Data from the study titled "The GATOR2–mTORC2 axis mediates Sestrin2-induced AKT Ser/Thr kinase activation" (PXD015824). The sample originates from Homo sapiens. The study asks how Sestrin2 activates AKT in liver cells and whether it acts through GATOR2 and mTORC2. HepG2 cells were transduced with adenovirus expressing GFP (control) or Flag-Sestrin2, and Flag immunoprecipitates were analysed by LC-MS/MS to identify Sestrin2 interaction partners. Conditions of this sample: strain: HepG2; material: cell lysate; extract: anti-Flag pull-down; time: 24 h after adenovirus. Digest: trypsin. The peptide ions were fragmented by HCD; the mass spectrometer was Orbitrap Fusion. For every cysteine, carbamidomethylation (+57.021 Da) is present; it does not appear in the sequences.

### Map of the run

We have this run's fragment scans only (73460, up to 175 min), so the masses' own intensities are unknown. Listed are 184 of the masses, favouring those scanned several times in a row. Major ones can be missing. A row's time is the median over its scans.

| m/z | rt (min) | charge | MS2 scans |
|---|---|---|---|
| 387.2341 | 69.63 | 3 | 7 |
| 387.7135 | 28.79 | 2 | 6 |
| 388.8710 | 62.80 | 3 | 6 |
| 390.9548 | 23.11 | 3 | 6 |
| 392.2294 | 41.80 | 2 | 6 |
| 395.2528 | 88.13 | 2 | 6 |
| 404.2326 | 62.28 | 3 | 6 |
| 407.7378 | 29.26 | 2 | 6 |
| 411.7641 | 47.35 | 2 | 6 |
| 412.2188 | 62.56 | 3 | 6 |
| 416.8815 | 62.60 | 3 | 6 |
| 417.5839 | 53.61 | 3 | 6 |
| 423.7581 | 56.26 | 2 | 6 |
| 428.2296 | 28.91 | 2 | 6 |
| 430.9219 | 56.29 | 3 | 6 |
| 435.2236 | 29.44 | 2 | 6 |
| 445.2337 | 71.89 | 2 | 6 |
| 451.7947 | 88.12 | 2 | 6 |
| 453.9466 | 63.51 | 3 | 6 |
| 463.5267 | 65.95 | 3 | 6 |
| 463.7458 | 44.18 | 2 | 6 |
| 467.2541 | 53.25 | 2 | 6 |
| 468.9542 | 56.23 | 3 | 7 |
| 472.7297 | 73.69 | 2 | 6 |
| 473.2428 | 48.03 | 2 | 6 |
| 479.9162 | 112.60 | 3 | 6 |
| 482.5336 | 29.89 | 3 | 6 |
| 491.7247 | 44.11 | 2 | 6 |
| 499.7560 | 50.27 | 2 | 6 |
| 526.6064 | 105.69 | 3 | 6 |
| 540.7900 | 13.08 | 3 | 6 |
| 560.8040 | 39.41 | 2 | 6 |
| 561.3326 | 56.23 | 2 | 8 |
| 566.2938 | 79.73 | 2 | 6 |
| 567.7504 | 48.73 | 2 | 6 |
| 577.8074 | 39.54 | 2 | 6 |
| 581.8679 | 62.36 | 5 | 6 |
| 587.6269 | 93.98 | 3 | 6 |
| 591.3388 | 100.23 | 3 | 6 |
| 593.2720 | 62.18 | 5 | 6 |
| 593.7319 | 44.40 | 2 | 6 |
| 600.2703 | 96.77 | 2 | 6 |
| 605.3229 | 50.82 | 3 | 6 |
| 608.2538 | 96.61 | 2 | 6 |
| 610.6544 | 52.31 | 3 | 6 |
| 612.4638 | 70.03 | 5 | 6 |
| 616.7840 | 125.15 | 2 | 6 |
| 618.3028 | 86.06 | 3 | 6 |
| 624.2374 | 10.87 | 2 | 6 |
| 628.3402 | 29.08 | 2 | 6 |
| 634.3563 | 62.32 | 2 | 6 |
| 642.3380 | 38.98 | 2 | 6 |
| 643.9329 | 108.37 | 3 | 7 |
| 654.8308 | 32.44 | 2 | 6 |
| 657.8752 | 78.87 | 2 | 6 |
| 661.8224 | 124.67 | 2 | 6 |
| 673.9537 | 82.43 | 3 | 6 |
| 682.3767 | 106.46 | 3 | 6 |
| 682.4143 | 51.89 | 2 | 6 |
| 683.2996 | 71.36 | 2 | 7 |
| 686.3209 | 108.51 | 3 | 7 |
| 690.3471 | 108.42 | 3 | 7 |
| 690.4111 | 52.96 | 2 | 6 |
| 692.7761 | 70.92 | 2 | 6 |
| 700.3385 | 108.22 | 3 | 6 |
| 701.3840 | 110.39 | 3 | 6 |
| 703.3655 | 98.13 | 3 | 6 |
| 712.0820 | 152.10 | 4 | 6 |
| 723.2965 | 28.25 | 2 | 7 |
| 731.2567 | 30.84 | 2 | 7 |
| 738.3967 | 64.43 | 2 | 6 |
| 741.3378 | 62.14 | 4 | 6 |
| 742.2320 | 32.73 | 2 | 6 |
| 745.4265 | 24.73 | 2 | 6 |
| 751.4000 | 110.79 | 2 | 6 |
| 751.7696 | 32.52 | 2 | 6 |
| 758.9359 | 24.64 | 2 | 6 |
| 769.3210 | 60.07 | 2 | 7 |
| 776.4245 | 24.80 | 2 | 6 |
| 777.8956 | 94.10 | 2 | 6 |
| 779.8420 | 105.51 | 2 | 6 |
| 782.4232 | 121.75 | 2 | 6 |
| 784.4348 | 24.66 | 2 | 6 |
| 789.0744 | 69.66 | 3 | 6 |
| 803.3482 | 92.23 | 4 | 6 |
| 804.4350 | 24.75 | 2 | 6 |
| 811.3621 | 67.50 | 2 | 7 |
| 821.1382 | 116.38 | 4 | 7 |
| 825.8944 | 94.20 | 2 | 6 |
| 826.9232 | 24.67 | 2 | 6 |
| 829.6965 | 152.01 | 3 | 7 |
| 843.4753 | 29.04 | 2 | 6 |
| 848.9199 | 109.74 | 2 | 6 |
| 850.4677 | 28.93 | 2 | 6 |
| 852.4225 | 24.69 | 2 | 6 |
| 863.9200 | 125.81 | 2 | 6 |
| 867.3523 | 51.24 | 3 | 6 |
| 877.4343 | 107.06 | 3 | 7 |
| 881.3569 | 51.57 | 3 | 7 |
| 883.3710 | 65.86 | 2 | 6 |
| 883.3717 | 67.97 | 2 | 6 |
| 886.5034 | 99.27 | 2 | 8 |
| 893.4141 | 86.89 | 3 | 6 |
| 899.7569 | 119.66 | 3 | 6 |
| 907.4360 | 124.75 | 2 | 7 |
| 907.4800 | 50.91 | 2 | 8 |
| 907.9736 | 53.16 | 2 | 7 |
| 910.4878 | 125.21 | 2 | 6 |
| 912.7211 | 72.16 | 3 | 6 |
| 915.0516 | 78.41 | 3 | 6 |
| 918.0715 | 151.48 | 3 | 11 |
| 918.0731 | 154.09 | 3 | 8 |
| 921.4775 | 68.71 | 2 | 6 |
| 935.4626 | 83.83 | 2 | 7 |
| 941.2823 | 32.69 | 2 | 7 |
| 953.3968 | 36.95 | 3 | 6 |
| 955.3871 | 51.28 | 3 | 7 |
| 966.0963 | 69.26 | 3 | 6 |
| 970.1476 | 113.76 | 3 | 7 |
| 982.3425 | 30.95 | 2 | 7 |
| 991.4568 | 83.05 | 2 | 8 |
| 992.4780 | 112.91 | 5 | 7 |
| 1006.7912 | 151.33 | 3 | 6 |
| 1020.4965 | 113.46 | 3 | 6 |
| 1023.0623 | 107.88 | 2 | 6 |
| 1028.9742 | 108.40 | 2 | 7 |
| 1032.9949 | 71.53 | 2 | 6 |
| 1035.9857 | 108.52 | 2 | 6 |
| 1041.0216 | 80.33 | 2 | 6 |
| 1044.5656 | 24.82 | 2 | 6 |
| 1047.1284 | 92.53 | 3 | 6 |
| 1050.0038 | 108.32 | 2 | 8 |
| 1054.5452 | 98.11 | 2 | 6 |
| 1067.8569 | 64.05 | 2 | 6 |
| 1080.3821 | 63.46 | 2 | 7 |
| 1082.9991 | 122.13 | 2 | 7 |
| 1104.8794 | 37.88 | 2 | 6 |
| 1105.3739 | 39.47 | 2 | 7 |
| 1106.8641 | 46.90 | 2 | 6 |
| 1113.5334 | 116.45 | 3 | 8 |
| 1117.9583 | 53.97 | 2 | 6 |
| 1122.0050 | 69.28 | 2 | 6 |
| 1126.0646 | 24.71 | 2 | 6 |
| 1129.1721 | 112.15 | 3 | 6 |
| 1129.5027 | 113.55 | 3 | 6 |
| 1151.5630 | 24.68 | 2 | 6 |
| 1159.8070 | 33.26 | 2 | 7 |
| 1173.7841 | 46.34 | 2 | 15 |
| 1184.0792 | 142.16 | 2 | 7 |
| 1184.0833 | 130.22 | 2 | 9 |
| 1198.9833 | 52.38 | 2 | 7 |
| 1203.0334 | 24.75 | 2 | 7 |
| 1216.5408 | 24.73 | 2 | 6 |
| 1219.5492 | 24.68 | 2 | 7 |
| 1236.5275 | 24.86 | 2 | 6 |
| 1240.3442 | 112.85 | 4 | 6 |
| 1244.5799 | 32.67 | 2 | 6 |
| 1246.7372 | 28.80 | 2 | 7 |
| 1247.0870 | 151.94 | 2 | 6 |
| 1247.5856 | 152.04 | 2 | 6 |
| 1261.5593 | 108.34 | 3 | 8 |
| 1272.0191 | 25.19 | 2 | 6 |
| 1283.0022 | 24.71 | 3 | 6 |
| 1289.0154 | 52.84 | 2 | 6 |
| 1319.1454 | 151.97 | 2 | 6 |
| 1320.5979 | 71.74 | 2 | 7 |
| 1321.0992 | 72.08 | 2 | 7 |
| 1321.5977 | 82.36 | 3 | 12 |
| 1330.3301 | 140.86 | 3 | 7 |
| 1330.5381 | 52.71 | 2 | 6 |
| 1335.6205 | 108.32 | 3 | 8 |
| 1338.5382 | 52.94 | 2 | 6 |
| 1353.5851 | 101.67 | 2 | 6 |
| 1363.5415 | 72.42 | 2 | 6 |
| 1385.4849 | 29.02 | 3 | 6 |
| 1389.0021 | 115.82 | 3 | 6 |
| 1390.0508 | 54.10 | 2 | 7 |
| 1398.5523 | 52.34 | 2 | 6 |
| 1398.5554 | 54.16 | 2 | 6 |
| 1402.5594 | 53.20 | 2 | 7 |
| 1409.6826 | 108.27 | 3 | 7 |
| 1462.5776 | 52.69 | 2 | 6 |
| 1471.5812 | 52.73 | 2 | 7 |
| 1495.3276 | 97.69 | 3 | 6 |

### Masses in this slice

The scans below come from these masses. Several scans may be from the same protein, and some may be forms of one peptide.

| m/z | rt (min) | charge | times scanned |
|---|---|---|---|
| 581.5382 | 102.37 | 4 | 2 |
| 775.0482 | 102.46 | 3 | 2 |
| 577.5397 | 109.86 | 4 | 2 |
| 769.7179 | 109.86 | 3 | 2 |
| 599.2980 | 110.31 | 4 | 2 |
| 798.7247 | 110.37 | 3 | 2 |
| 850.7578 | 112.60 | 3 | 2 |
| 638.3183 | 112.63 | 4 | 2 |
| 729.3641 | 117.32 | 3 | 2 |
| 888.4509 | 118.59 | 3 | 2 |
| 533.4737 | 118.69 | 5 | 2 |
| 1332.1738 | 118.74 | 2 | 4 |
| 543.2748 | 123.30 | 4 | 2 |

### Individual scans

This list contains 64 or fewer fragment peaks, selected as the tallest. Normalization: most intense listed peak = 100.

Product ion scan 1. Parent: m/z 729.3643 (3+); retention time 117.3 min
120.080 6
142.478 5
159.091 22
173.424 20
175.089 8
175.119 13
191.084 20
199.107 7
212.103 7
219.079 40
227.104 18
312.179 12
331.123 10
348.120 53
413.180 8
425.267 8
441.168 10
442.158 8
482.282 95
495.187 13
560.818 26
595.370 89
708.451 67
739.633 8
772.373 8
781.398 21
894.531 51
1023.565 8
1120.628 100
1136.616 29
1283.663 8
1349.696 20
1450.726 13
Ranked matches: {"M[Oxidation]AEFLQTGGDPEWLLGLHR": "99%"}
Peak assignments:
120.080	imm F
159.091	imm W
175.119	y(1)
191.084	a(2)
199.107	internal PE-CO
219.079	b(2)
227.104	internal PE
312.179	y(2)
331.123	internal TGGD
348.120	b(3)
413.180	internal PEW
425.267	y(3)
482.282	y(4)
495.187	b(4)
560.818	y(9)^2+
595.370	y(5)
708.451	y(6)
781.398	y(14)-NH3^2+
894.531	y(7)
1023.565	y(8)
1120.628	y(9)
1349.696	y(12)
1450.726	y(13)

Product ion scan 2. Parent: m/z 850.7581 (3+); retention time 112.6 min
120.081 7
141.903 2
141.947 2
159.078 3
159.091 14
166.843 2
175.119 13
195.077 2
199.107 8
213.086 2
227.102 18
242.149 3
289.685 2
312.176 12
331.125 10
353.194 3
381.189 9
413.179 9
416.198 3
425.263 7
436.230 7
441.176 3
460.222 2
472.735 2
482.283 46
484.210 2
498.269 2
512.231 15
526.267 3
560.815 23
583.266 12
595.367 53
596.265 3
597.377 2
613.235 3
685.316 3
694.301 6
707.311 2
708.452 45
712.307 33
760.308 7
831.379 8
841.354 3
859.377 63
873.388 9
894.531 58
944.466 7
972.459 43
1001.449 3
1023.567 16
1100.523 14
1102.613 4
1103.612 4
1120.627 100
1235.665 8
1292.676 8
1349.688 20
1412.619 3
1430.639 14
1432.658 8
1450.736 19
Compared with scan 1, this peptide measures about 364.18 Da heavier. Shared peaks include scan 1's y(5), y(6), y(7), y(8), y(9), y(9)^2+, y(12) and y(13). Moved by the same mass: that scan's b(2) to 583.266 (b(6) here), b(3) to 712.307 (b(7) here), b(4) to 859.377 (b(8) here).
Ranked matches: {"VGSHMAEFLQTGGDPEWLLGLHR": "99%"}
Peak assignments:
120.081	imm F
159.078	internal TG
159.091	imm W
175.119	y(1)
199.107	internal PE-CO
213.086	internal DP
227.102	internal PE
242.149	internal LQ
312.176	y(2)
331.125	internal TGGD
353.194	a(4)
381.189	b(4)
413.179	internal PEW
425.263	y(3)
482.283	y(4)
512.231	b(5)
526.267	internal PEWL
560.815	y(9)^2+
583.266	b(6)
595.367	y(5)
694.301	b(7)-H2O
707.311	b(14)-NH3^2+
708.452	y(6)
712.307	b(7)
831.379	a(8)
859.377	b(8)
894.531	y(7)
944.466	a(9)
972.459	b(9)
1023.567	y(8)
1100.523	b(10)
1102.613	y(9)-H2O
1103.612	y(9)-H2O M+1
1120.627	y(9)
1292.676	y(11)
1349.688	y(12)
1412.619	b(14)-H2O
1430.639	b(14)
1450.736	y(13)

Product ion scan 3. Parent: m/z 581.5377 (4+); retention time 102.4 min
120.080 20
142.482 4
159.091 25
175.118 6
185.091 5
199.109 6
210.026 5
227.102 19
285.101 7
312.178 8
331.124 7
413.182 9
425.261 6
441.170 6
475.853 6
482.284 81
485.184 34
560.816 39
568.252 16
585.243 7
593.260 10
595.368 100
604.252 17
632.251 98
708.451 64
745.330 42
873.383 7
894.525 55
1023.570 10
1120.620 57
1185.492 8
Relative to scan 1, the neutral mass is about 137.05 Da heavier. The peaks in common include that scan's y(3), y(4), y(5), y(6), y(7), y(8), y(9) and y(9)^2+. Shifted by that mass: that scan's b(4) to 632.251 (b(5) here).
Ranked matches: {"HM[Oxidation]AEFLQTGGDPEWLLGLHR": "95%"}
Peak assignments:
120.080	imm F
159.091	imm W
175.118	y(1)
199.109	internal PE-CO
227.102	internal PE
285.101	b(2)
312.178	y(2)
331.124	internal TGGD
413.182	internal PEW
425.261	y(3)
482.284	y(4)
485.184	b(4)
560.816	y(9)^2+
568.252	b(5)-CH4SO
593.260	b(11)-H2O^2+
595.368	y(5)
604.252	a(5)
632.251	b(5)
708.451	y(6)
745.330	b(6)
873.383	b(7)
894.525	y(7)
1023.570	y(8)
1120.620	y(9)
1185.492	b(11)-H2O

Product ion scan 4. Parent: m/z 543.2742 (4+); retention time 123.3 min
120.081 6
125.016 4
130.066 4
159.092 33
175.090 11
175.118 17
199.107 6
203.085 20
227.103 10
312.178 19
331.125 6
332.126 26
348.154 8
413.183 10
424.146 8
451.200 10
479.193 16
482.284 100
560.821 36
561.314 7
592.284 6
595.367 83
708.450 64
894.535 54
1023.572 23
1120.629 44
Against scan 1, the neutral mass is about 16.00 Da lighter. Recurring here: that scan's y(2), y(4), y(5), y(6), y(7), y(8), y(9) and y(9)^2+. Shifted by that mass: that scan's b(3) to 332.126, b(4) to 479.193.
Ranked matches: {"MAEFLQTGGDPEWLLGLHR": "99%"}
Peak assignments:
120.081	imm F
159.092	imm W
175.090	a(2)
175.118	y(1)
199.107	internal PE-CO
203.085	b(2)
227.103	internal PE
312.178	y(2)
331.125	internal TGGD
332.126	b(3)
348.154	internal AEF
413.183	internal PEW
451.200	a(4)
479.193	b(4)
482.284	y(4)
560.821	y(9)^2+
592.284	b(5)
595.367	y(5)
708.450	y(6)
894.535	y(7)
1023.572	y(8)
1120.629	y(9)

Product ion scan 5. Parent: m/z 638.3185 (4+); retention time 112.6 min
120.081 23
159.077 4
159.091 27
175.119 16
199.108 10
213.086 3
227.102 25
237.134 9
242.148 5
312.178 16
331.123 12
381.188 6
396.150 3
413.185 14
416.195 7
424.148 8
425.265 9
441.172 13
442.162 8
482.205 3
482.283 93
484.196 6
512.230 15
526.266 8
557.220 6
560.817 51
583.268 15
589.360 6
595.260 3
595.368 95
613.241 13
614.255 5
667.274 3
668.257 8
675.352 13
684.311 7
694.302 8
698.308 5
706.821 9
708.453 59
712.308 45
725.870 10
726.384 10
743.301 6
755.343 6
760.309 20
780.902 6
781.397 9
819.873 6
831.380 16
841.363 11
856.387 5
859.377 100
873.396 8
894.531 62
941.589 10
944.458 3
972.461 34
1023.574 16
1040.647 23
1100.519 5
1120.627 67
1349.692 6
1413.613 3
The same neutral mass as scan 2, at another charge and at about the same time. Recurring here: that scan's y(4), y(5), y(6), y(7), y(8), y(9), y(9)^2+ and y(12).
Ranked matches: {"VGSHMAEFLQTGGDPEWLLGLHR": "99%"}
Peak assignments:
120.081	imm F
159.077	internal TG
159.091	imm W
175.119	y(1)
199.108	internal PE-CO
213.086	internal DP
227.102	internal PE
242.148	internal LQ
312.178	y(2)
331.123	internal TGGD
381.188	b(4)
413.185	internal PEW
425.265	y(3)
482.283	y(4)
512.230	b(5)
526.266	internal PEWL
560.817	y(9)^2+
583.268	b(6)
595.368	y(5)
675.352	y(12)^2+
684.311	a(7)
694.302	b(7)-H2O
706.821	b(14)-H2O^2+
708.453	y(6)
712.308	b(7)
725.870	y(13)^2+
755.343	b(15)-H2O^2+
780.902	y(14)-H2O^2+
781.397	y(14)-NH3^2+
831.380	a(8)
841.363	b(8)-H2O
859.377	b(8)
894.531	y(7)
972.461	b(9)
1023.574	y(8)
1100.519	b(10)
1120.627	y(9)
1349.692	y(12)
1413.613	b(14)-NH3

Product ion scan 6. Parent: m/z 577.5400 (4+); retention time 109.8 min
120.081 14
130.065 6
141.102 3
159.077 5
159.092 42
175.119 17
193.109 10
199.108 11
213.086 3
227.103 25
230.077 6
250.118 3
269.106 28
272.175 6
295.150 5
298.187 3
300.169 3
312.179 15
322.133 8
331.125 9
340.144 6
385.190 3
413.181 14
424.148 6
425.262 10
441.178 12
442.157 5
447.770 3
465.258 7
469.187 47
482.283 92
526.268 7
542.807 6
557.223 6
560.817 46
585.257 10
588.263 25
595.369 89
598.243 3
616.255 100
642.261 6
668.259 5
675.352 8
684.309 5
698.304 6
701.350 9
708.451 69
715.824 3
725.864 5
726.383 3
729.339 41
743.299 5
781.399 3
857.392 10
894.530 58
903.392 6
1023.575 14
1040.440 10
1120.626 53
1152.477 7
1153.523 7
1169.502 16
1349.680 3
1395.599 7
Relative to scan 3, this peptide measures about 15.99 Da lighter. Recurring here: scan 3's y(3), y(4), y(5), y(6), y(7), y(8), y(9) and y(9)^2+. Shifted by that mass: that scan's b(2) to 269.106, b(4) to 469.187, b(5) to 616.255, b(6) to 729.339, b(7) to 857.392.
Ranked matches: {"HMAEFLQTGGDPEWLLGLHR": "99%"}
Peak assignments:
120.081	imm F
159.077	internal TG
159.092	imm W
175.119	y(1)
199.108	internal PE-CO
213.086	internal DP
227.103	internal PE
230.077	internal GGD
269.106	b(2)
272.175	internal WL-CO
295.150	y(2)-NH3
298.187	y(5)^2+
300.169	internal WL
312.179	y(2)
322.133	b(3)-H2O
331.125	internal TGGD
340.144	b(3)
413.181	internal PEW
425.262	y(3)
447.770	y(7)^2+
465.258	y(4)-NH3
469.187	b(4)
482.283	y(4)
526.268	internal PEWL
560.817	y(9)^2+
585.257	b(11)-H2O^2+
588.263	a(5)
595.369	y(5)
598.243	b(5)-H2O
616.255	b(5)
675.352	y(12)^2+
698.304	b(13)-H2O^2+
708.451	y(6)
729.339	b(6)
781.399	y(14)-NH3^2+
857.392	b(7)
894.530	y(7)
1023.575	y(8)
1120.626	y(9)
1169.502	b(11)-H2O
1395.599	b(13)-H2O

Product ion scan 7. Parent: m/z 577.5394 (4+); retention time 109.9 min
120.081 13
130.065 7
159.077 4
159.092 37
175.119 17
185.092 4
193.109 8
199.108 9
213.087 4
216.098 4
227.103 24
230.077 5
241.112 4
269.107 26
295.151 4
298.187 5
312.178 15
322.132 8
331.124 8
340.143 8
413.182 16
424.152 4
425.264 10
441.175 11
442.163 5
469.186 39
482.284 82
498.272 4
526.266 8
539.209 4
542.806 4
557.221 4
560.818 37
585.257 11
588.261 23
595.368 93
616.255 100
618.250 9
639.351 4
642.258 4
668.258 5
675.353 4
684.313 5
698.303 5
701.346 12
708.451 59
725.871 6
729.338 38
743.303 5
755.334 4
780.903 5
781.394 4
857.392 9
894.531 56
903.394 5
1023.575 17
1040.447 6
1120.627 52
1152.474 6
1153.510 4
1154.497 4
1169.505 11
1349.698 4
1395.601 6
Same precursor as scan 6 and at about the same time. Shared peaks include that scan's y(5), y(5)^2+, y(6), y(7), y(8), y(9), y(9)^2+ and y(12)^2+.
Ranked matches: {"HMAEFLQTGGDPEWLLGLHR": "99%"}
Peak assignments:
120.081	imm F
159.077	internal TG
159.092	imm W
175.119	y(1)
185.092	internal DP-CO
199.108	internal PE-CO
213.087	internal DP
216.098	internal TGG
227.103	internal PE
230.077	internal GGD
241.112	a(2)
269.107	b(2)
295.151	y(2)-NH3
298.187	y(5)^2+
312.178	y(2)
322.132	b(3)-H2O
331.124	internal TGGD
340.143	b(3)
413.182	internal PEW
425.264	y(3)
469.186	b(4)
482.284	y(4)
526.266	internal PEWL
560.818	y(9)^2+
585.257	b(11)-H2O^2+
588.261	a(5)
595.368	y(5)
616.255	b(5)
639.351	internal PEWLL
675.353	y(12)^2+
698.303	b(13)-H2O^2+
701.346	a(6)
708.451	y(6)
725.871	y(13)^2+
729.338	b(6)
780.903	y(14)-H2O^2+
781.394	y(14)-NH3^2+
857.392	b(7)
894.531	y(7)
1023.575	y(8)
1120.627	y(9)
1169.505	b(11)-H2O
1349.698	y(12)
1395.601	b(13)-H2O

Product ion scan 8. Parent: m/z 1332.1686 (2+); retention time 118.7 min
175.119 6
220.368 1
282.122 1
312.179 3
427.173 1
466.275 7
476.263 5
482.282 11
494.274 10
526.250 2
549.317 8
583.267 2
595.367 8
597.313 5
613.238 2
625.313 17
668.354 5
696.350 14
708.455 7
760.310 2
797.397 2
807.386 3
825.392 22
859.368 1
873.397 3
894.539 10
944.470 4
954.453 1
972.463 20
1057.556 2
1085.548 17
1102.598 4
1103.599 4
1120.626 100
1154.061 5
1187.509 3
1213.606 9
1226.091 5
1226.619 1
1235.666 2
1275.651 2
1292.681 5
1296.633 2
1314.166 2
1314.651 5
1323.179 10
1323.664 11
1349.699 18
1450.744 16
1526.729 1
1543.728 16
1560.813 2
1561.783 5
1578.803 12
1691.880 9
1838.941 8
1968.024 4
Against scan 2, the neutral mass is about 113.07 Da heavier. Recurring here: scan 2's y(4), y(5), y(6), y(7), y(9), y(11), y(12) and y(13). Shifted by that mass: that scan's b(5) to 625.313 (b(6) here), b(6) to 696.350 (b(7) here), b(7) to 825.392 (b(8) here), b(8) to 972.463 (b(9) here), b(9) to 1085.548 (b(10) here).
Ranked matches: {"LVGSHMAEFLQTGGDPEWLLGLHR": "99%"}
Peak assignments:
175.119	y(1)
282.122	internal GSH
312.179	y(2)
466.275	a(5)
476.263	b(5)-H2O
482.282	y(4)
494.274	b(5)
595.367	y(5)
625.313	b(6)
668.354	a(7)
696.350	b(7)
708.455	y(6)
797.397	a(8)
807.386	b(8)-H2O
825.392	b(8)
894.539	y(7)
944.470	a(9)
954.453	b(9)-H2O
972.463	b(9)
1057.556	a(10)
1085.548	b(10)
1103.599	y(9)-NH3
1120.626	y(9)
1154.061	y(20)^2+
1213.606	b(11)
1226.091	y(22)^2+
1235.666	y(10)
1275.651	y(23)^2+
1292.681	y(11)
1296.633	b(12)-H2O
1314.651	b(12)
1323.179	precursor-H2O^2+
1323.664	precursor-NH3^2+
1349.699	y(12)
1450.744	y(13)
1543.728	b(15)
1560.813	y(14)-H2O
1561.783	y(14)-NH3
1578.803	y(14)
1691.880	y(15)
1838.941	y(16)
1968.024	y(17)

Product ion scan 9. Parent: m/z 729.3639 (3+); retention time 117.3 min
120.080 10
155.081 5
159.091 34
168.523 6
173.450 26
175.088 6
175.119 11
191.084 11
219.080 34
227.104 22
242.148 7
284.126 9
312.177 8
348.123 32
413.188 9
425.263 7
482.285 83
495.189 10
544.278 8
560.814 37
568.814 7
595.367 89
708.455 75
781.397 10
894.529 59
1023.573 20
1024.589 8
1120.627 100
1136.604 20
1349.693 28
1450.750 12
Same precursor as scan 1 and at about the same time. The peaks in common include that scan's y(5), y(6), y(7), y(8), y(9), y(9)^2+, y(12) and y(13).
Ranked matches: {"M[Oxidation]AEFLQTGGDPEWLLGLHR": "99%"}
Peak assignments:
120.080	imm F
155.081	b(2)-CH4SO
159.091	imm W
175.119	y(1)
191.084	a(2)
219.080	b(2)
227.104	internal PE
242.148	internal LQ
284.126	b(3)-CH4SO
312.177	y(2)
348.123	b(3)
425.263	y(3)
482.285	y(4)
495.189	b(4)
544.278	b(5)-CH4SO
560.814	y(9)^2+
595.367	y(5)
708.455	y(6)
781.397	y(14)-NH3^2+
894.529	y(7)
1023.573	y(8)
1120.627	y(9)
1349.693	y(12)
1450.750	y(13)

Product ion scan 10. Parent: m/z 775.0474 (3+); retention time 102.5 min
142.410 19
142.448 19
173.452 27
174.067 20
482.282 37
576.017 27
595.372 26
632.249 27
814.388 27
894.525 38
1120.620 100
The same neutral mass as scan 3, at another charge and at about the same time. The peaks in common include scan 3's b(5), y(4), y(5), y(7) and y(9).
Ranked matches: {"HM[Oxidation]AEFLQTGGDPEWLLGLHR": "85%"}
Peak assignments:
482.282	y(4)
595.372	y(5)
632.249	b(5)
894.525	y(7)
1120.620	y(9)

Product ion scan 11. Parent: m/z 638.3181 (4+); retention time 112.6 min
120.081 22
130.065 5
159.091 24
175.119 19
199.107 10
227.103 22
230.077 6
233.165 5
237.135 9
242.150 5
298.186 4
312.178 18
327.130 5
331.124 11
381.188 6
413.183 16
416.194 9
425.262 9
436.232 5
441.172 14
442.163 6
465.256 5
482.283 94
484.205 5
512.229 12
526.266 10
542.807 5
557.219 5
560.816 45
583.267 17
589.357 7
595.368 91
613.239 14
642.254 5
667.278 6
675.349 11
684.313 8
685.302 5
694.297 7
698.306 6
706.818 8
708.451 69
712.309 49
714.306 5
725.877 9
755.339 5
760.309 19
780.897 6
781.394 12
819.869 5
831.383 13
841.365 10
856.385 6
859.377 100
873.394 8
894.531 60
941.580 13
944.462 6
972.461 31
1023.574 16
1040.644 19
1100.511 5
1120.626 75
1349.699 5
Same precursor as scan 5 and at about the same time. Recurring here: scan 5's y(6), y(7), y(8), y(9), y(9)^2+, y(12), y(12)^2+ and y(13)^2+.
Ranked matches: {"VGSHMAEFLQTGGDPEWLLGLHR": "99%"}
Peak assignments:
120.081	imm F
159.091	imm W
175.119	y(1)
199.107	internal PE-CO
227.103	internal PE
230.077	internal GGD
242.150	internal LQ
298.186	y(5)^2+
312.178	y(2)
327.130	internal GGDP
331.124	internal TGGD
381.188	b(4)
413.183	internal PEW
425.262	y(3)
465.256	y(4)-NH3
482.283	y(4)
512.229	b(5)
526.266	internal PEWL
560.816	y(9)^2+
583.267	b(6)
595.368	y(5)
675.349	y(12)^2+
684.313	a(7)
694.297	b(7)-H2O
706.818	b(14)-H2O^2+
708.451	y(6)
712.309	b(7)
725.877	y(13)^2+
755.339	b(15)-H2O^2+
780.897	y(14)-H2O^2+
781.394	y(14)-NH3^2+
819.869	b(16)-H2O^2+
831.383	a(8)
841.365	b(8)-H2O
859.377	b(8)
894.531	y(7)
944.462	a(9)
972.461	b(9)
1023.574	y(8)
1100.511	b(10)
1120.626	y(9)
1349.699	y(12)

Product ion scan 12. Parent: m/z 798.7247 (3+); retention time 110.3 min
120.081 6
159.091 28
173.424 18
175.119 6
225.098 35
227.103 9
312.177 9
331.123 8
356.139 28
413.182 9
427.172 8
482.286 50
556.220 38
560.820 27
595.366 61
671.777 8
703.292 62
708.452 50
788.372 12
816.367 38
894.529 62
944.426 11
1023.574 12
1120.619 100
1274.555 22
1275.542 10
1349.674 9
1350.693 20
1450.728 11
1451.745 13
Relative to scan 6, the neutral mass is about 87.02 Da heavier. Shared peaks include scan 6's y(2), y(4), y(5), y(6), y(7), y(8), y(9) and y(9)^2+. Moved by the same mass: that scan's b(3) to 427.172 (b(4) here), b(4) to 556.220 (b(5) here), b(5) to 703.292 (b(6) here), b(6) to 816.367 (b(7) here), b(7) to 944.426 (b(8) here).
Ranked matches: {"SHMAEFLQTGGDPEWLLGLHR": "99%"}
Peak assignments:
120.081	imm F
159.091	imm W
175.119	y(1)
225.098	b(2)
227.103	internal PE
312.177	y(2)
331.123	internal TGGD
356.139	b(3)
413.182	internal PEW
427.172	b(4)
482.286	y(4)
556.220	b(5)
560.820	y(9)^2+
595.366	y(5)
703.292	b(6)
708.452	y(6)
788.372	a(7)
816.367	b(7)
894.529	y(7)
944.426	b(8)
1023.574	y(8)
1120.619	y(9)
1274.555	b(12)
1349.674	y(12)
1450.728	y(13)

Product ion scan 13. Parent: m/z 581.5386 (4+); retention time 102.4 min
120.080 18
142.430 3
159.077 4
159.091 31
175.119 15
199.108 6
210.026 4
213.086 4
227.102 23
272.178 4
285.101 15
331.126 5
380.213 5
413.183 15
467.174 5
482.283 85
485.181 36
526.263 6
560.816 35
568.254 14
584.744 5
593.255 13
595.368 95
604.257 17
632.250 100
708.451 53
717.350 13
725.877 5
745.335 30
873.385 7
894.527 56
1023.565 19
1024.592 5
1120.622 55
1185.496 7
The same precursor as scan 3 and at about the same time. Recurring here: that scan's y(1), y(4), y(5), y(6), y(7), y(8), y(9) and y(9)^2+.
Ranked matches: {"HM[Oxidation]AEFLQTGGDPEWLLGLHR": "95%", "H[Oxidation]MAEFLQTGGDPEWLLGLHR": "5%"}
The peaks do not settle the modification site.
Peak assignments (best match):
120.080	imm F
159.077	internal TG
159.091	imm W
175.119	y(1)
199.108	internal PE-CO
213.086	internal DP
227.102	internal PE
285.101	b(2)
331.126	internal TGGD
413.183	internal PEW
467.174	b(4)-H2O
482.283	y(4)
485.181	b(4)
526.263	internal PEWL
560.816	y(9)^2+
568.254	b(5)-CH4SO
593.255	b(11)-H2O^2+
595.368	y(5)
604.257	a(5)
632.250	b(5)
708.451	y(6)
725.877	y(13)^2+
745.335	b(6)
873.385	b(7)
894.527	y(7)
1023.565	y(8)
1120.622	y(9)
1185.496	b(11)-H2O

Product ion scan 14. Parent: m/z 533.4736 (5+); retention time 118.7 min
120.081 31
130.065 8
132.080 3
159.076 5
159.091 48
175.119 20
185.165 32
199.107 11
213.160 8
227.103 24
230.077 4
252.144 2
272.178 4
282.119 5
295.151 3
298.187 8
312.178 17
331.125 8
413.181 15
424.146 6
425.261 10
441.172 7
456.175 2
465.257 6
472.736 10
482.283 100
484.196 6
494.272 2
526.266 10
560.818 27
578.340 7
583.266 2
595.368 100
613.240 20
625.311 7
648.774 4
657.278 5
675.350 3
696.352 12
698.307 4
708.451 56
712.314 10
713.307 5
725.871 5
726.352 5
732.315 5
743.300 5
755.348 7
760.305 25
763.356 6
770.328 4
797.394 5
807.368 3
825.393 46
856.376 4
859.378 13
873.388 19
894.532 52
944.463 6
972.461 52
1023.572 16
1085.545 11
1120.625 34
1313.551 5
The same neutral mass as scan 8, in a different charge state and at about the same time. Shared peaks include that scan's b(10), y(1), y(2), y(4), y(5), y(6), y(7) and y(9).
Ranked matches: {"LVGSHMAEFLQTGGDPEWLLGLHR": "99%"}
Peak assignments:
120.081	imm F
159.076	internal TG
159.091	imm W
175.119	y(1)
185.165	a(2)
199.107	internal PE-CO
213.160	b(2)
227.103	internal PE
230.077	internal GGD
282.119	internal GSH
295.151	y(2)-NH3
298.187	y(5)^2+
312.178	y(2)
331.125	internal TGGD
413.181	internal PEW
425.261	y(3)
465.257	y(4)-NH3
482.283	y(4)
494.272	b(5)
526.266	internal PEWL
560.818	y(9)^2+
578.340	y(5)-NH3
595.368	y(5)
625.311	b(6)
675.350	y(12)^2+
696.352	b(7)
708.451	y(6)
725.871	y(13)^2+
763.356	b(15)-H2O^2+
797.394	a(8)
825.393	b(8)
894.532	y(7)
944.463	a(9)
972.461	b(9)
1023.572	y(8)
1085.545	b(10)
1120.625	y(9)

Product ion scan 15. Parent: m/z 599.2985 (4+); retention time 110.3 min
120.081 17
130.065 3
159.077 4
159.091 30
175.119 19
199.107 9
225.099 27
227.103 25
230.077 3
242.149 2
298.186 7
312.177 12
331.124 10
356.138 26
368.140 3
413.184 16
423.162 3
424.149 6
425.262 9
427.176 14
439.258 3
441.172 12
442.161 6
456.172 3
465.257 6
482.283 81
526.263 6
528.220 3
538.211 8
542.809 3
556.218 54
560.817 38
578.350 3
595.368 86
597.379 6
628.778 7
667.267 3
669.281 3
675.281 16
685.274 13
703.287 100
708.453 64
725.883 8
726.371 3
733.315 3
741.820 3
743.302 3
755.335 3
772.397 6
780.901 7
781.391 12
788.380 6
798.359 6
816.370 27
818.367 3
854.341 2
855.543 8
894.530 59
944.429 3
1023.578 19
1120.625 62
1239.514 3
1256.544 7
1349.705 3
The same neutral mass as scan 12, at another charge and at about the same time. The peaks in common include that scan's y(2), y(4), y(5), y(6), y(7), y(8), y(9) and y(9)^2+.
Ranked matches: {"SHMAEFLQTGGDPEWLLGLHR": "99%"}
Peak assignments:
120.081	imm F
159.077	internal TG
159.091	imm W
175.119	y(1)
199.107	internal PE-CO
225.099	b(2)
227.103	internal PE
230.077	internal GGD
242.149	internal LQ
298.186	y(5)^2+
312.177	y(2)
331.124	internal TGGD
356.138	b(3)
413.184	internal PEW
425.262	y(3)
427.176	b(4)
439.258	y(7)-NH3^2+
465.257	y(4)-NH3
482.283	y(4)
526.263	internal PEWL
528.220	a(5)
538.211	b(5)-H2O
556.218	b(5)
560.817	y(9)^2+
595.368	y(5)
628.778	b(12)-H2O^2+
685.274	b(6)-H2O
703.287	b(6)
708.453	y(6)
741.820	b(14)-H2O^2+
780.901	y(14)-H2O^2+
781.391	y(14)-NH3^2+
788.380	a(7)
798.359	b(7)-H2O
816.370	b(7)
894.530	y(7)
944.429	b(8)
1023.578	y(8)
1120.625	y(9)
1256.544	b(12)-H2O
1349.705	y(12)

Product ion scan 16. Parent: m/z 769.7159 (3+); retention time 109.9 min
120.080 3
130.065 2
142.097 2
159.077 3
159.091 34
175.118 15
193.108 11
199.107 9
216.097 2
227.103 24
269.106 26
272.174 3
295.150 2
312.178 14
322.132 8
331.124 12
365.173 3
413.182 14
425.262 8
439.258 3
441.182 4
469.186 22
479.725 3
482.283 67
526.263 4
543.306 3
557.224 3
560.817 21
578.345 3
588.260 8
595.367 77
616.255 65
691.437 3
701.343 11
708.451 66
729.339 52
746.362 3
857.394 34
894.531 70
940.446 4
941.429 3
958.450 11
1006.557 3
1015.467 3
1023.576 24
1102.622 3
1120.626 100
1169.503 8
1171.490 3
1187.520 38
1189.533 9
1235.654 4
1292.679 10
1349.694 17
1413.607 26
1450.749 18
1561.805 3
The same neutral mass as scan 7, in a different charge state and at about the same time. Shared peaks include scan 7's y(4), y(5), y(6), y(7), y(8), y(9), y(9)^2+ and y(12).
Ranked matches: {"HMAEFLQTGGDPEWLLGLHR": "99%"}
Peak assignments:
120.080	imm F
159.077	internal TG
159.091	imm W
175.118	y(1)
199.107	internal PE-CO
216.097	internal TGG
227.103	internal PE
269.106	b(2)
295.150	y(2)-NH3
312.178	y(2)
322.132	b(3)-H2O
331.124	internal TGGD
365.173	b(6)^2+
413.182	internal PEW
425.262	y(3)
439.258	y(7)-NH3^2+
469.186	b(4)
479.725	b(8)^2+
482.283	y(4)
526.263	internal PEWL
560.817	y(9)^2+
578.345	y(5)-NH3
588.260	a(5)
595.367	y(5)
616.255	b(5)
701.343	a(6)
708.451	y(6)
729.339	b(6)
857.394	b(7)
894.531	y(7)
958.450	b(8)
1015.467	b(9)
1023.576	y(8)
1102.622	y(9)-H2O
1120.626	y(9)
1169.503	b(11)-H2O
1187.520	b(11)
1235.654	y(10)
1292.679	y(11)
1349.694	y(12)
1413.607	b(13)
1450.749	y(13)

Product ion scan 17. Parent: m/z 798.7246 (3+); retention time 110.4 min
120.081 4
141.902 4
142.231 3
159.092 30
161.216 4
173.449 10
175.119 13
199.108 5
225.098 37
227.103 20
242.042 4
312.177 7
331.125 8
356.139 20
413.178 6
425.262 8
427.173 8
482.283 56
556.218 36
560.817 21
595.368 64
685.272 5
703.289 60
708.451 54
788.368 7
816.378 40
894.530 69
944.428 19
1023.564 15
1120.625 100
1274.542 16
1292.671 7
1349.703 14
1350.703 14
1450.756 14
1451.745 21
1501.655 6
Same precursor as scan 12 and at about the same time. Recurring here: that scan's y(5), y(6), y(7), y(8), y(9), y(9)^2+, y(12) and y(13).
Ranked matches: {"SHMAEFLQTGGDPEWLLGLHR": "99%"}
Peak assignments:
120.081	imm F
159.092	imm W
175.119	y(1)
199.108	internal PE-CO
225.098	b(2)
227.103	internal PE
312.177	y(2)
331.125	internal TGGD
356.139	b(3)
413.178	internal PEW
425.262	y(3)
427.173	b(4)
482.283	y(4)
556.218	b(5)
560.817	y(9)^2+
595.368	y(5)
685.272	b(6)-H2O
703.289	b(6)
708.451	y(6)
816.378	b(7)
894.530	y(7)
944.428	b(8)
1023.564	y(8)
1120.625	y(9)
1274.542	b(12)
1292.671	y(11)
1349.703	y(12)
1350.703	y(12) M+1
1450.756	y(13)

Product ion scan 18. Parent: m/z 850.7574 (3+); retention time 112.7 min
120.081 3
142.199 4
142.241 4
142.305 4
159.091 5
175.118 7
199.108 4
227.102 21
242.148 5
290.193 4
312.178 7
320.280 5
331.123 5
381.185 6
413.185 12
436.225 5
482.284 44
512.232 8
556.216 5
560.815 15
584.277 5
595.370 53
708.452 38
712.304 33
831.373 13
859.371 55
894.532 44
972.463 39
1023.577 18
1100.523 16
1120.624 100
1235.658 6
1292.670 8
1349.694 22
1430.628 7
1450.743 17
Same precursor as scan 2 and at about the same time. The peaks in common include scan 2's y(6), y(7), y(8), y(9), y(9)^2+, y(11), y(12) and y(13).
Ranked matches: {"VGSHMAEFLQTGGDPEWLLGLHR": "99%"}
Peak assignments:
120.081	imm F
159.091	imm W
175.118	y(1)
199.108	internal PE-CO
227.102	internal PE
242.148	internal LQ
312.178	y(2)
331.123	internal TGGD
381.185	b(4)
413.185	internal PEW
482.284	y(4)
512.232	b(5)
560.815	y(9)^2+
595.370	y(5)
708.452	y(6)
712.304	b(7)
859.371	b(8)
894.532	y(7)
972.463	b(9)
1023.577	y(8)
1100.523	b(10)
1120.624	y(9)
1235.658	y(10)
1292.670	y(11)
1349.694	y(12)
1430.628	b(14)
1450.743	y(13)

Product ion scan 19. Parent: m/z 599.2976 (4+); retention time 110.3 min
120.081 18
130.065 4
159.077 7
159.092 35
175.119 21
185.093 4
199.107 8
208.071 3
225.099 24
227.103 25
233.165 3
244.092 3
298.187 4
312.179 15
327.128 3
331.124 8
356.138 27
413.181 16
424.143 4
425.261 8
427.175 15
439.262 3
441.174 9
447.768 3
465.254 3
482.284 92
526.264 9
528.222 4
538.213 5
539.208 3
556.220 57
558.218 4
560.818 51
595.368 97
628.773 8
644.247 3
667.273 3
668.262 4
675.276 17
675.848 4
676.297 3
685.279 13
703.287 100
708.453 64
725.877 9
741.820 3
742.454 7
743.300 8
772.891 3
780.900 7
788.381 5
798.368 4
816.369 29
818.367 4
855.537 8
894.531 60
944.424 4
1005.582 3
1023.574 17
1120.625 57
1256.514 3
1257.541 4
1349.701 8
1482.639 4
The same precursor as scan 15 and at about the same time. Shared peaks include that scan's y(5), y(5)^2+, y(6), y(7), y(8), y(9), y(9)^2+ and y(12).
Ranked matches: {"SHMAEFLQTGGDPEWLLGLHR": "99%"}
Peak assignments:
120.081	imm F
159.077	internal TG
159.092	imm W
175.119	y(1)
199.107	internal PE-CO
225.099	b(2)
227.103	internal PE
298.187	y(5)^2+
312.179	y(2)
327.128	internal GGDP
331.124	internal TGGD
356.138	b(3)
413.181	internal PEW
425.261	y(3)
427.175	b(4)
447.768	y(7)^2+
465.254	y(4)-NH3
482.284	y(4)
526.264	internal PEWL
528.222	a(5)
538.213	b(5)-H2O
556.220	b(5)
560.818	y(9)^2+
595.368	y(5)
628.773	b(12)-H2O^2+
685.279	b(6)-H2O
703.287	b(6)
708.453	y(6)
725.877	y(13)^2+
741.820	b(14)-H2O^2+
780.900	y(14)-H2O^2+
788.381	a(7)
798.368	b(7)-H2O
816.369	b(7)
894.531	y(7)
944.424	b(8)
1023.574	y(8)
1120.625	y(9)
1349.701	y(12)
1482.639	b(14)-H2O

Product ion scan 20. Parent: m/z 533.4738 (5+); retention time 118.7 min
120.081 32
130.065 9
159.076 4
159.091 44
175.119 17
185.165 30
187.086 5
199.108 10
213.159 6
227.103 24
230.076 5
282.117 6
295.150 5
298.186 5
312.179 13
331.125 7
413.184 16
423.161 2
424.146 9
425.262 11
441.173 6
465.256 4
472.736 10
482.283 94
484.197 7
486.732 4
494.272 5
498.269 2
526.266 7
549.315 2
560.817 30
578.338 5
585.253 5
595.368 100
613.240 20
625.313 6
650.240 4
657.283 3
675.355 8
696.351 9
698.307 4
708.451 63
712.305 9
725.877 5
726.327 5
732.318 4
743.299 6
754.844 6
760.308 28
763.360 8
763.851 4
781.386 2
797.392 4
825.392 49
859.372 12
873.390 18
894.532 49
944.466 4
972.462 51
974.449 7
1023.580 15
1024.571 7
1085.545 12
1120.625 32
Same precursor as scan 14 and at about the same time. Recurring here: that scan's y(5)^2+, y(6), y(7), y(8), y(9), y(9)^2+, y(12)^2+ and y(13)^2+.
Ranked matches: {"LVGSHMAEFLQTGGDPEWLLGLHR": "99%"}
Peak assignments:
120.081	imm F
159.076	internal TG
159.091	imm W
175.119	y(1)
185.165	a(2)
199.108	internal PE-CO
213.159	b(2)
227.103	internal PE
230.076	internal GGD
282.117	internal GSH
295.150	y(2)-NH3
298.186	y(5)^2+
312.179	y(2)
331.125	internal TGGD
413.184	internal PEW
425.262	y(3)
465.256	y(4)-NH3
482.283	y(4)
486.732	b(9)^2+
494.272	b(5)
526.266	internal PEWL
560.817	y(9)^2+
578.338	y(5)-NH3
595.368	y(5)
625.313	b(6)
675.355	y(12)^2+
696.351	b(7)
708.451	y(6)
725.877	y(13)^2+
763.360	b(15)-H2O^2+
763.851	b(15)-NH3^2+
781.386	y(14)-NH3^2+
825.392	b(8)
894.532	y(7)
944.466	a(9)
972.462	b(9)
1023.580	y(8)
1085.545	b(10)
1120.625	y(9)

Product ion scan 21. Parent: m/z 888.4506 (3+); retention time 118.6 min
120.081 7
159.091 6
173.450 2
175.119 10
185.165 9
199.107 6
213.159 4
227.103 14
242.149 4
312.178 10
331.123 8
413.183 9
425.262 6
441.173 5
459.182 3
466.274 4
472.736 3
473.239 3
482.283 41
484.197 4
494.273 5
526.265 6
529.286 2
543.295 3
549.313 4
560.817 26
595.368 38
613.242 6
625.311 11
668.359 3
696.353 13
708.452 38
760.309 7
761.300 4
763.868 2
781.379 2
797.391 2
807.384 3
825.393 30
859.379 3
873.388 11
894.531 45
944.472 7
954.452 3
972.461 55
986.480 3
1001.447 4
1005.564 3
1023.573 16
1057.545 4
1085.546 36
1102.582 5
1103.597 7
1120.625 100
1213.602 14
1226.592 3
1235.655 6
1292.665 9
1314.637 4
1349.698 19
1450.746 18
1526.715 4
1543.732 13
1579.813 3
The same neutral mass as scan 14, at another charge and at about the same time. Shared peaks include scan 14's y(3), y(4), y(5), y(6), y(7), y(8), y(9) and y(9)^2+.
Ranked matches: {"LVGSHMAEFLQTGGDPEWLLGLHR": "99%"}
Peak assignments:
120.081	imm F
159.091	imm W
175.119	y(1)
185.165	a(2)
199.107	internal PE-CO
213.159	b(2)
227.103	internal PE
242.149	internal LQ
312.178	y(2)
331.123	internal TGGD
413.183	internal PEW
425.262	y(3)
466.274	a(5)
482.283	y(4)
494.273	b(5)
526.265	internal PEWL
560.817	y(9)^2+
595.368	y(5)
625.311	b(6)
668.359	a(7)
696.353	b(7)
708.452	y(6)
807.384	b(8)-H2O
825.393	b(8)
894.531	y(7)
944.472	a(9)
954.452	b(9)-H2O
972.461	b(9)
1005.564	y(8)-H2O
1023.573	y(8)
1057.545	a(10)
1085.546	b(10)
1103.597	y(9)-NH3
1120.625	y(9)
1213.602	b(11)
1235.655	y(10)
1292.665	y(11)
1349.698	y(12)
1450.746	y(13)
1543.732	b(15)

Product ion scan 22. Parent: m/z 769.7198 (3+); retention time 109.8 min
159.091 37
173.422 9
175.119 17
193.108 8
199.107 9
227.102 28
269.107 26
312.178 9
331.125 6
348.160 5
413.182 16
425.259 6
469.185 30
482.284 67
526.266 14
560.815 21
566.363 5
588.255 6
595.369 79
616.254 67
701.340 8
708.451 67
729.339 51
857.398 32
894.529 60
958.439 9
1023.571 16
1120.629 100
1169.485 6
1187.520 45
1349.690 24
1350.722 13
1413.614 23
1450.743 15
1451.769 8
Same neutral mass as scan 6, at another charge and at about the same time. The peaks in common include that scan's y(3), y(4), y(5), y(6), y(7), y(8), y(9) and y(9)^2+.
Ranked matches: {"HMAEFLQTGGDPEWLLGLHR": "99%"}
Peak assignments:
159.091	imm W
175.119	y(1)
199.107	internal PE-CO
227.102	internal PE
269.107	b(2)
312.178	y(2)
331.125	internal TGGD
413.182	internal PEW
425.259	y(3)
469.185	b(4)
482.284	y(4)
526.266	internal PEWL
560.815	y(9)^2+
595.369	y(5)
616.254	b(5)
701.340	a(6)
708.451	y(6)
729.339	b(6)
857.398	b(7)
894.529	y(7)
958.439	b(8)
1023.571	y(8)
1120.629	y(9)
1187.520	b(11)
1349.690	y(12)
1413.614	b(13)
1450.743	y(13)

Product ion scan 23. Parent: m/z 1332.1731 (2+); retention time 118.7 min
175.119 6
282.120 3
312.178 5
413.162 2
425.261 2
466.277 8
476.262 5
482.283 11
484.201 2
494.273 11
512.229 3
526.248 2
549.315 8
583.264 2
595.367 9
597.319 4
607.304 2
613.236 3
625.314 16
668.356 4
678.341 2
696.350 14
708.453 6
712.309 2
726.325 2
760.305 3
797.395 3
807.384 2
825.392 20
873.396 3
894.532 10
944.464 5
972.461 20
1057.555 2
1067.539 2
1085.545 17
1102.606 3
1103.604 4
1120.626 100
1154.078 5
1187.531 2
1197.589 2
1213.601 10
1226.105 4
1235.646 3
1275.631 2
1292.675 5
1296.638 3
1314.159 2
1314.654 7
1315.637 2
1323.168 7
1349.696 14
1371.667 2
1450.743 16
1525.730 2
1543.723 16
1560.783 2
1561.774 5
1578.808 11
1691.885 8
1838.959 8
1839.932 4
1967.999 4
The same neutral mass as scan 14, at another charge and at about the same time. Recurring here: scan 14's y(1), y(2), y(3), y(4), y(5), y(6), y(7) and y(9).
Ranked matches: {"LVGSHMAEFLQTGGDPEWLLGLHR": "99%"}
Peak assignments:
175.119	y(1)
282.120	internal GSH
312.178	y(2)
413.162	internal GSHM
425.261	y(3)
466.277	a(5)
476.262	b(5)-H2O
482.283	y(4)
494.273	b(5)
595.367	y(5)
597.319	a(6)
607.304	b(6)-H2O
625.314	b(6)
668.356	a(7)
678.341	b(7)-H2O
696.350	b(7)
708.453	y(6)
797.395	a(8)
807.384	b(8)-H2O
825.392	b(8)
894.532	y(7)
944.464	a(9)
972.461	b(9)
1057.555	a(10)
1067.539	b(10)-H2O
1085.545	b(10)
1102.606	y(9)-H2O
1103.604	y(9)-NH3
1120.626	y(9)
1154.078	y(20)^2+
1197.589	y(21)^2+
1213.601	b(11)
1226.105	y(22)^2+
1235.646	y(10)
1275.631	y(23)^2+
1292.675	y(11)
1296.638	b(12)-H2O
1314.654	b(12)
1323.168	precursor-H2O^2+
1349.696	y(12)
1371.667	b(13)
1450.743	y(13)
1543.723	b(15)
1560.783	y(14)-H2O
1561.774	y(14)-NH3
1578.808	y(14)
1691.885	y(15)
1838.959	y(16)
1967.999	y(17)

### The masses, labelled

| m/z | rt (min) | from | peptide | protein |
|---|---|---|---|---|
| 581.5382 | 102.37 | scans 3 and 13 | HM[Oxidation]AEFLQTGGDPEWLLGLHR | SESN2 |
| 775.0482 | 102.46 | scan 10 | HM[Oxidation]AEFLQTGGDPEWLLGLHR | SESN2 |
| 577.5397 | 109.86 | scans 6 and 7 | HMAEFLQTGGDPEWLLGLHR | SESN2 |
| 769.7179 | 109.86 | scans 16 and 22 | HMAEFLQTGGDPEWLLGLHR | SESN2 |
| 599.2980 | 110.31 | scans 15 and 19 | SHMAEFLQTGGDPEWLLGLHR | SESN2 |
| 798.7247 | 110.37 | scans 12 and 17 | SHMAEFLQTGGDPEWLLGLHR | SESN2 |
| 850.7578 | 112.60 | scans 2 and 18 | VGSHMAEFLQTGGDPEWLLGLHR | SESN2 |
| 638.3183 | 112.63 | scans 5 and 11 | VGSHMAEFLQTGGDPEWLLGLHR | SESN2 |
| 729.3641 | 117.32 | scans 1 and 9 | M[Oxidation]AEFLQTGGDPEWLLGLHR | SESN2 |
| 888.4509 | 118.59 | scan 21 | LVGSHMAEFLQTGGDPEWLLGLHR | SESN2 |
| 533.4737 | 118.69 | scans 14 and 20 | LVGSHMAEFLQTGGDPEWLLGLHR | SESN2 |
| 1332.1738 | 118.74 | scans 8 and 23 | LVGSHMAEFLQTGGDPEWLLGLHR | SESN2 |
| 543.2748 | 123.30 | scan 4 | MAEFLQTGGDPEWLLGLHR | SESN2 |

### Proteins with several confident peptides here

- Scans 1, 2, 3, 4, 5, 6, 7, 8, 9, 10, 11, 12, 13, 14, 15, 16, 17, 18, 19, 20, 21, 22 and 23: 5 peptides of Sestrin-2 (SESN2, P58004). These scans cover residues 128-151 of its 480 residues.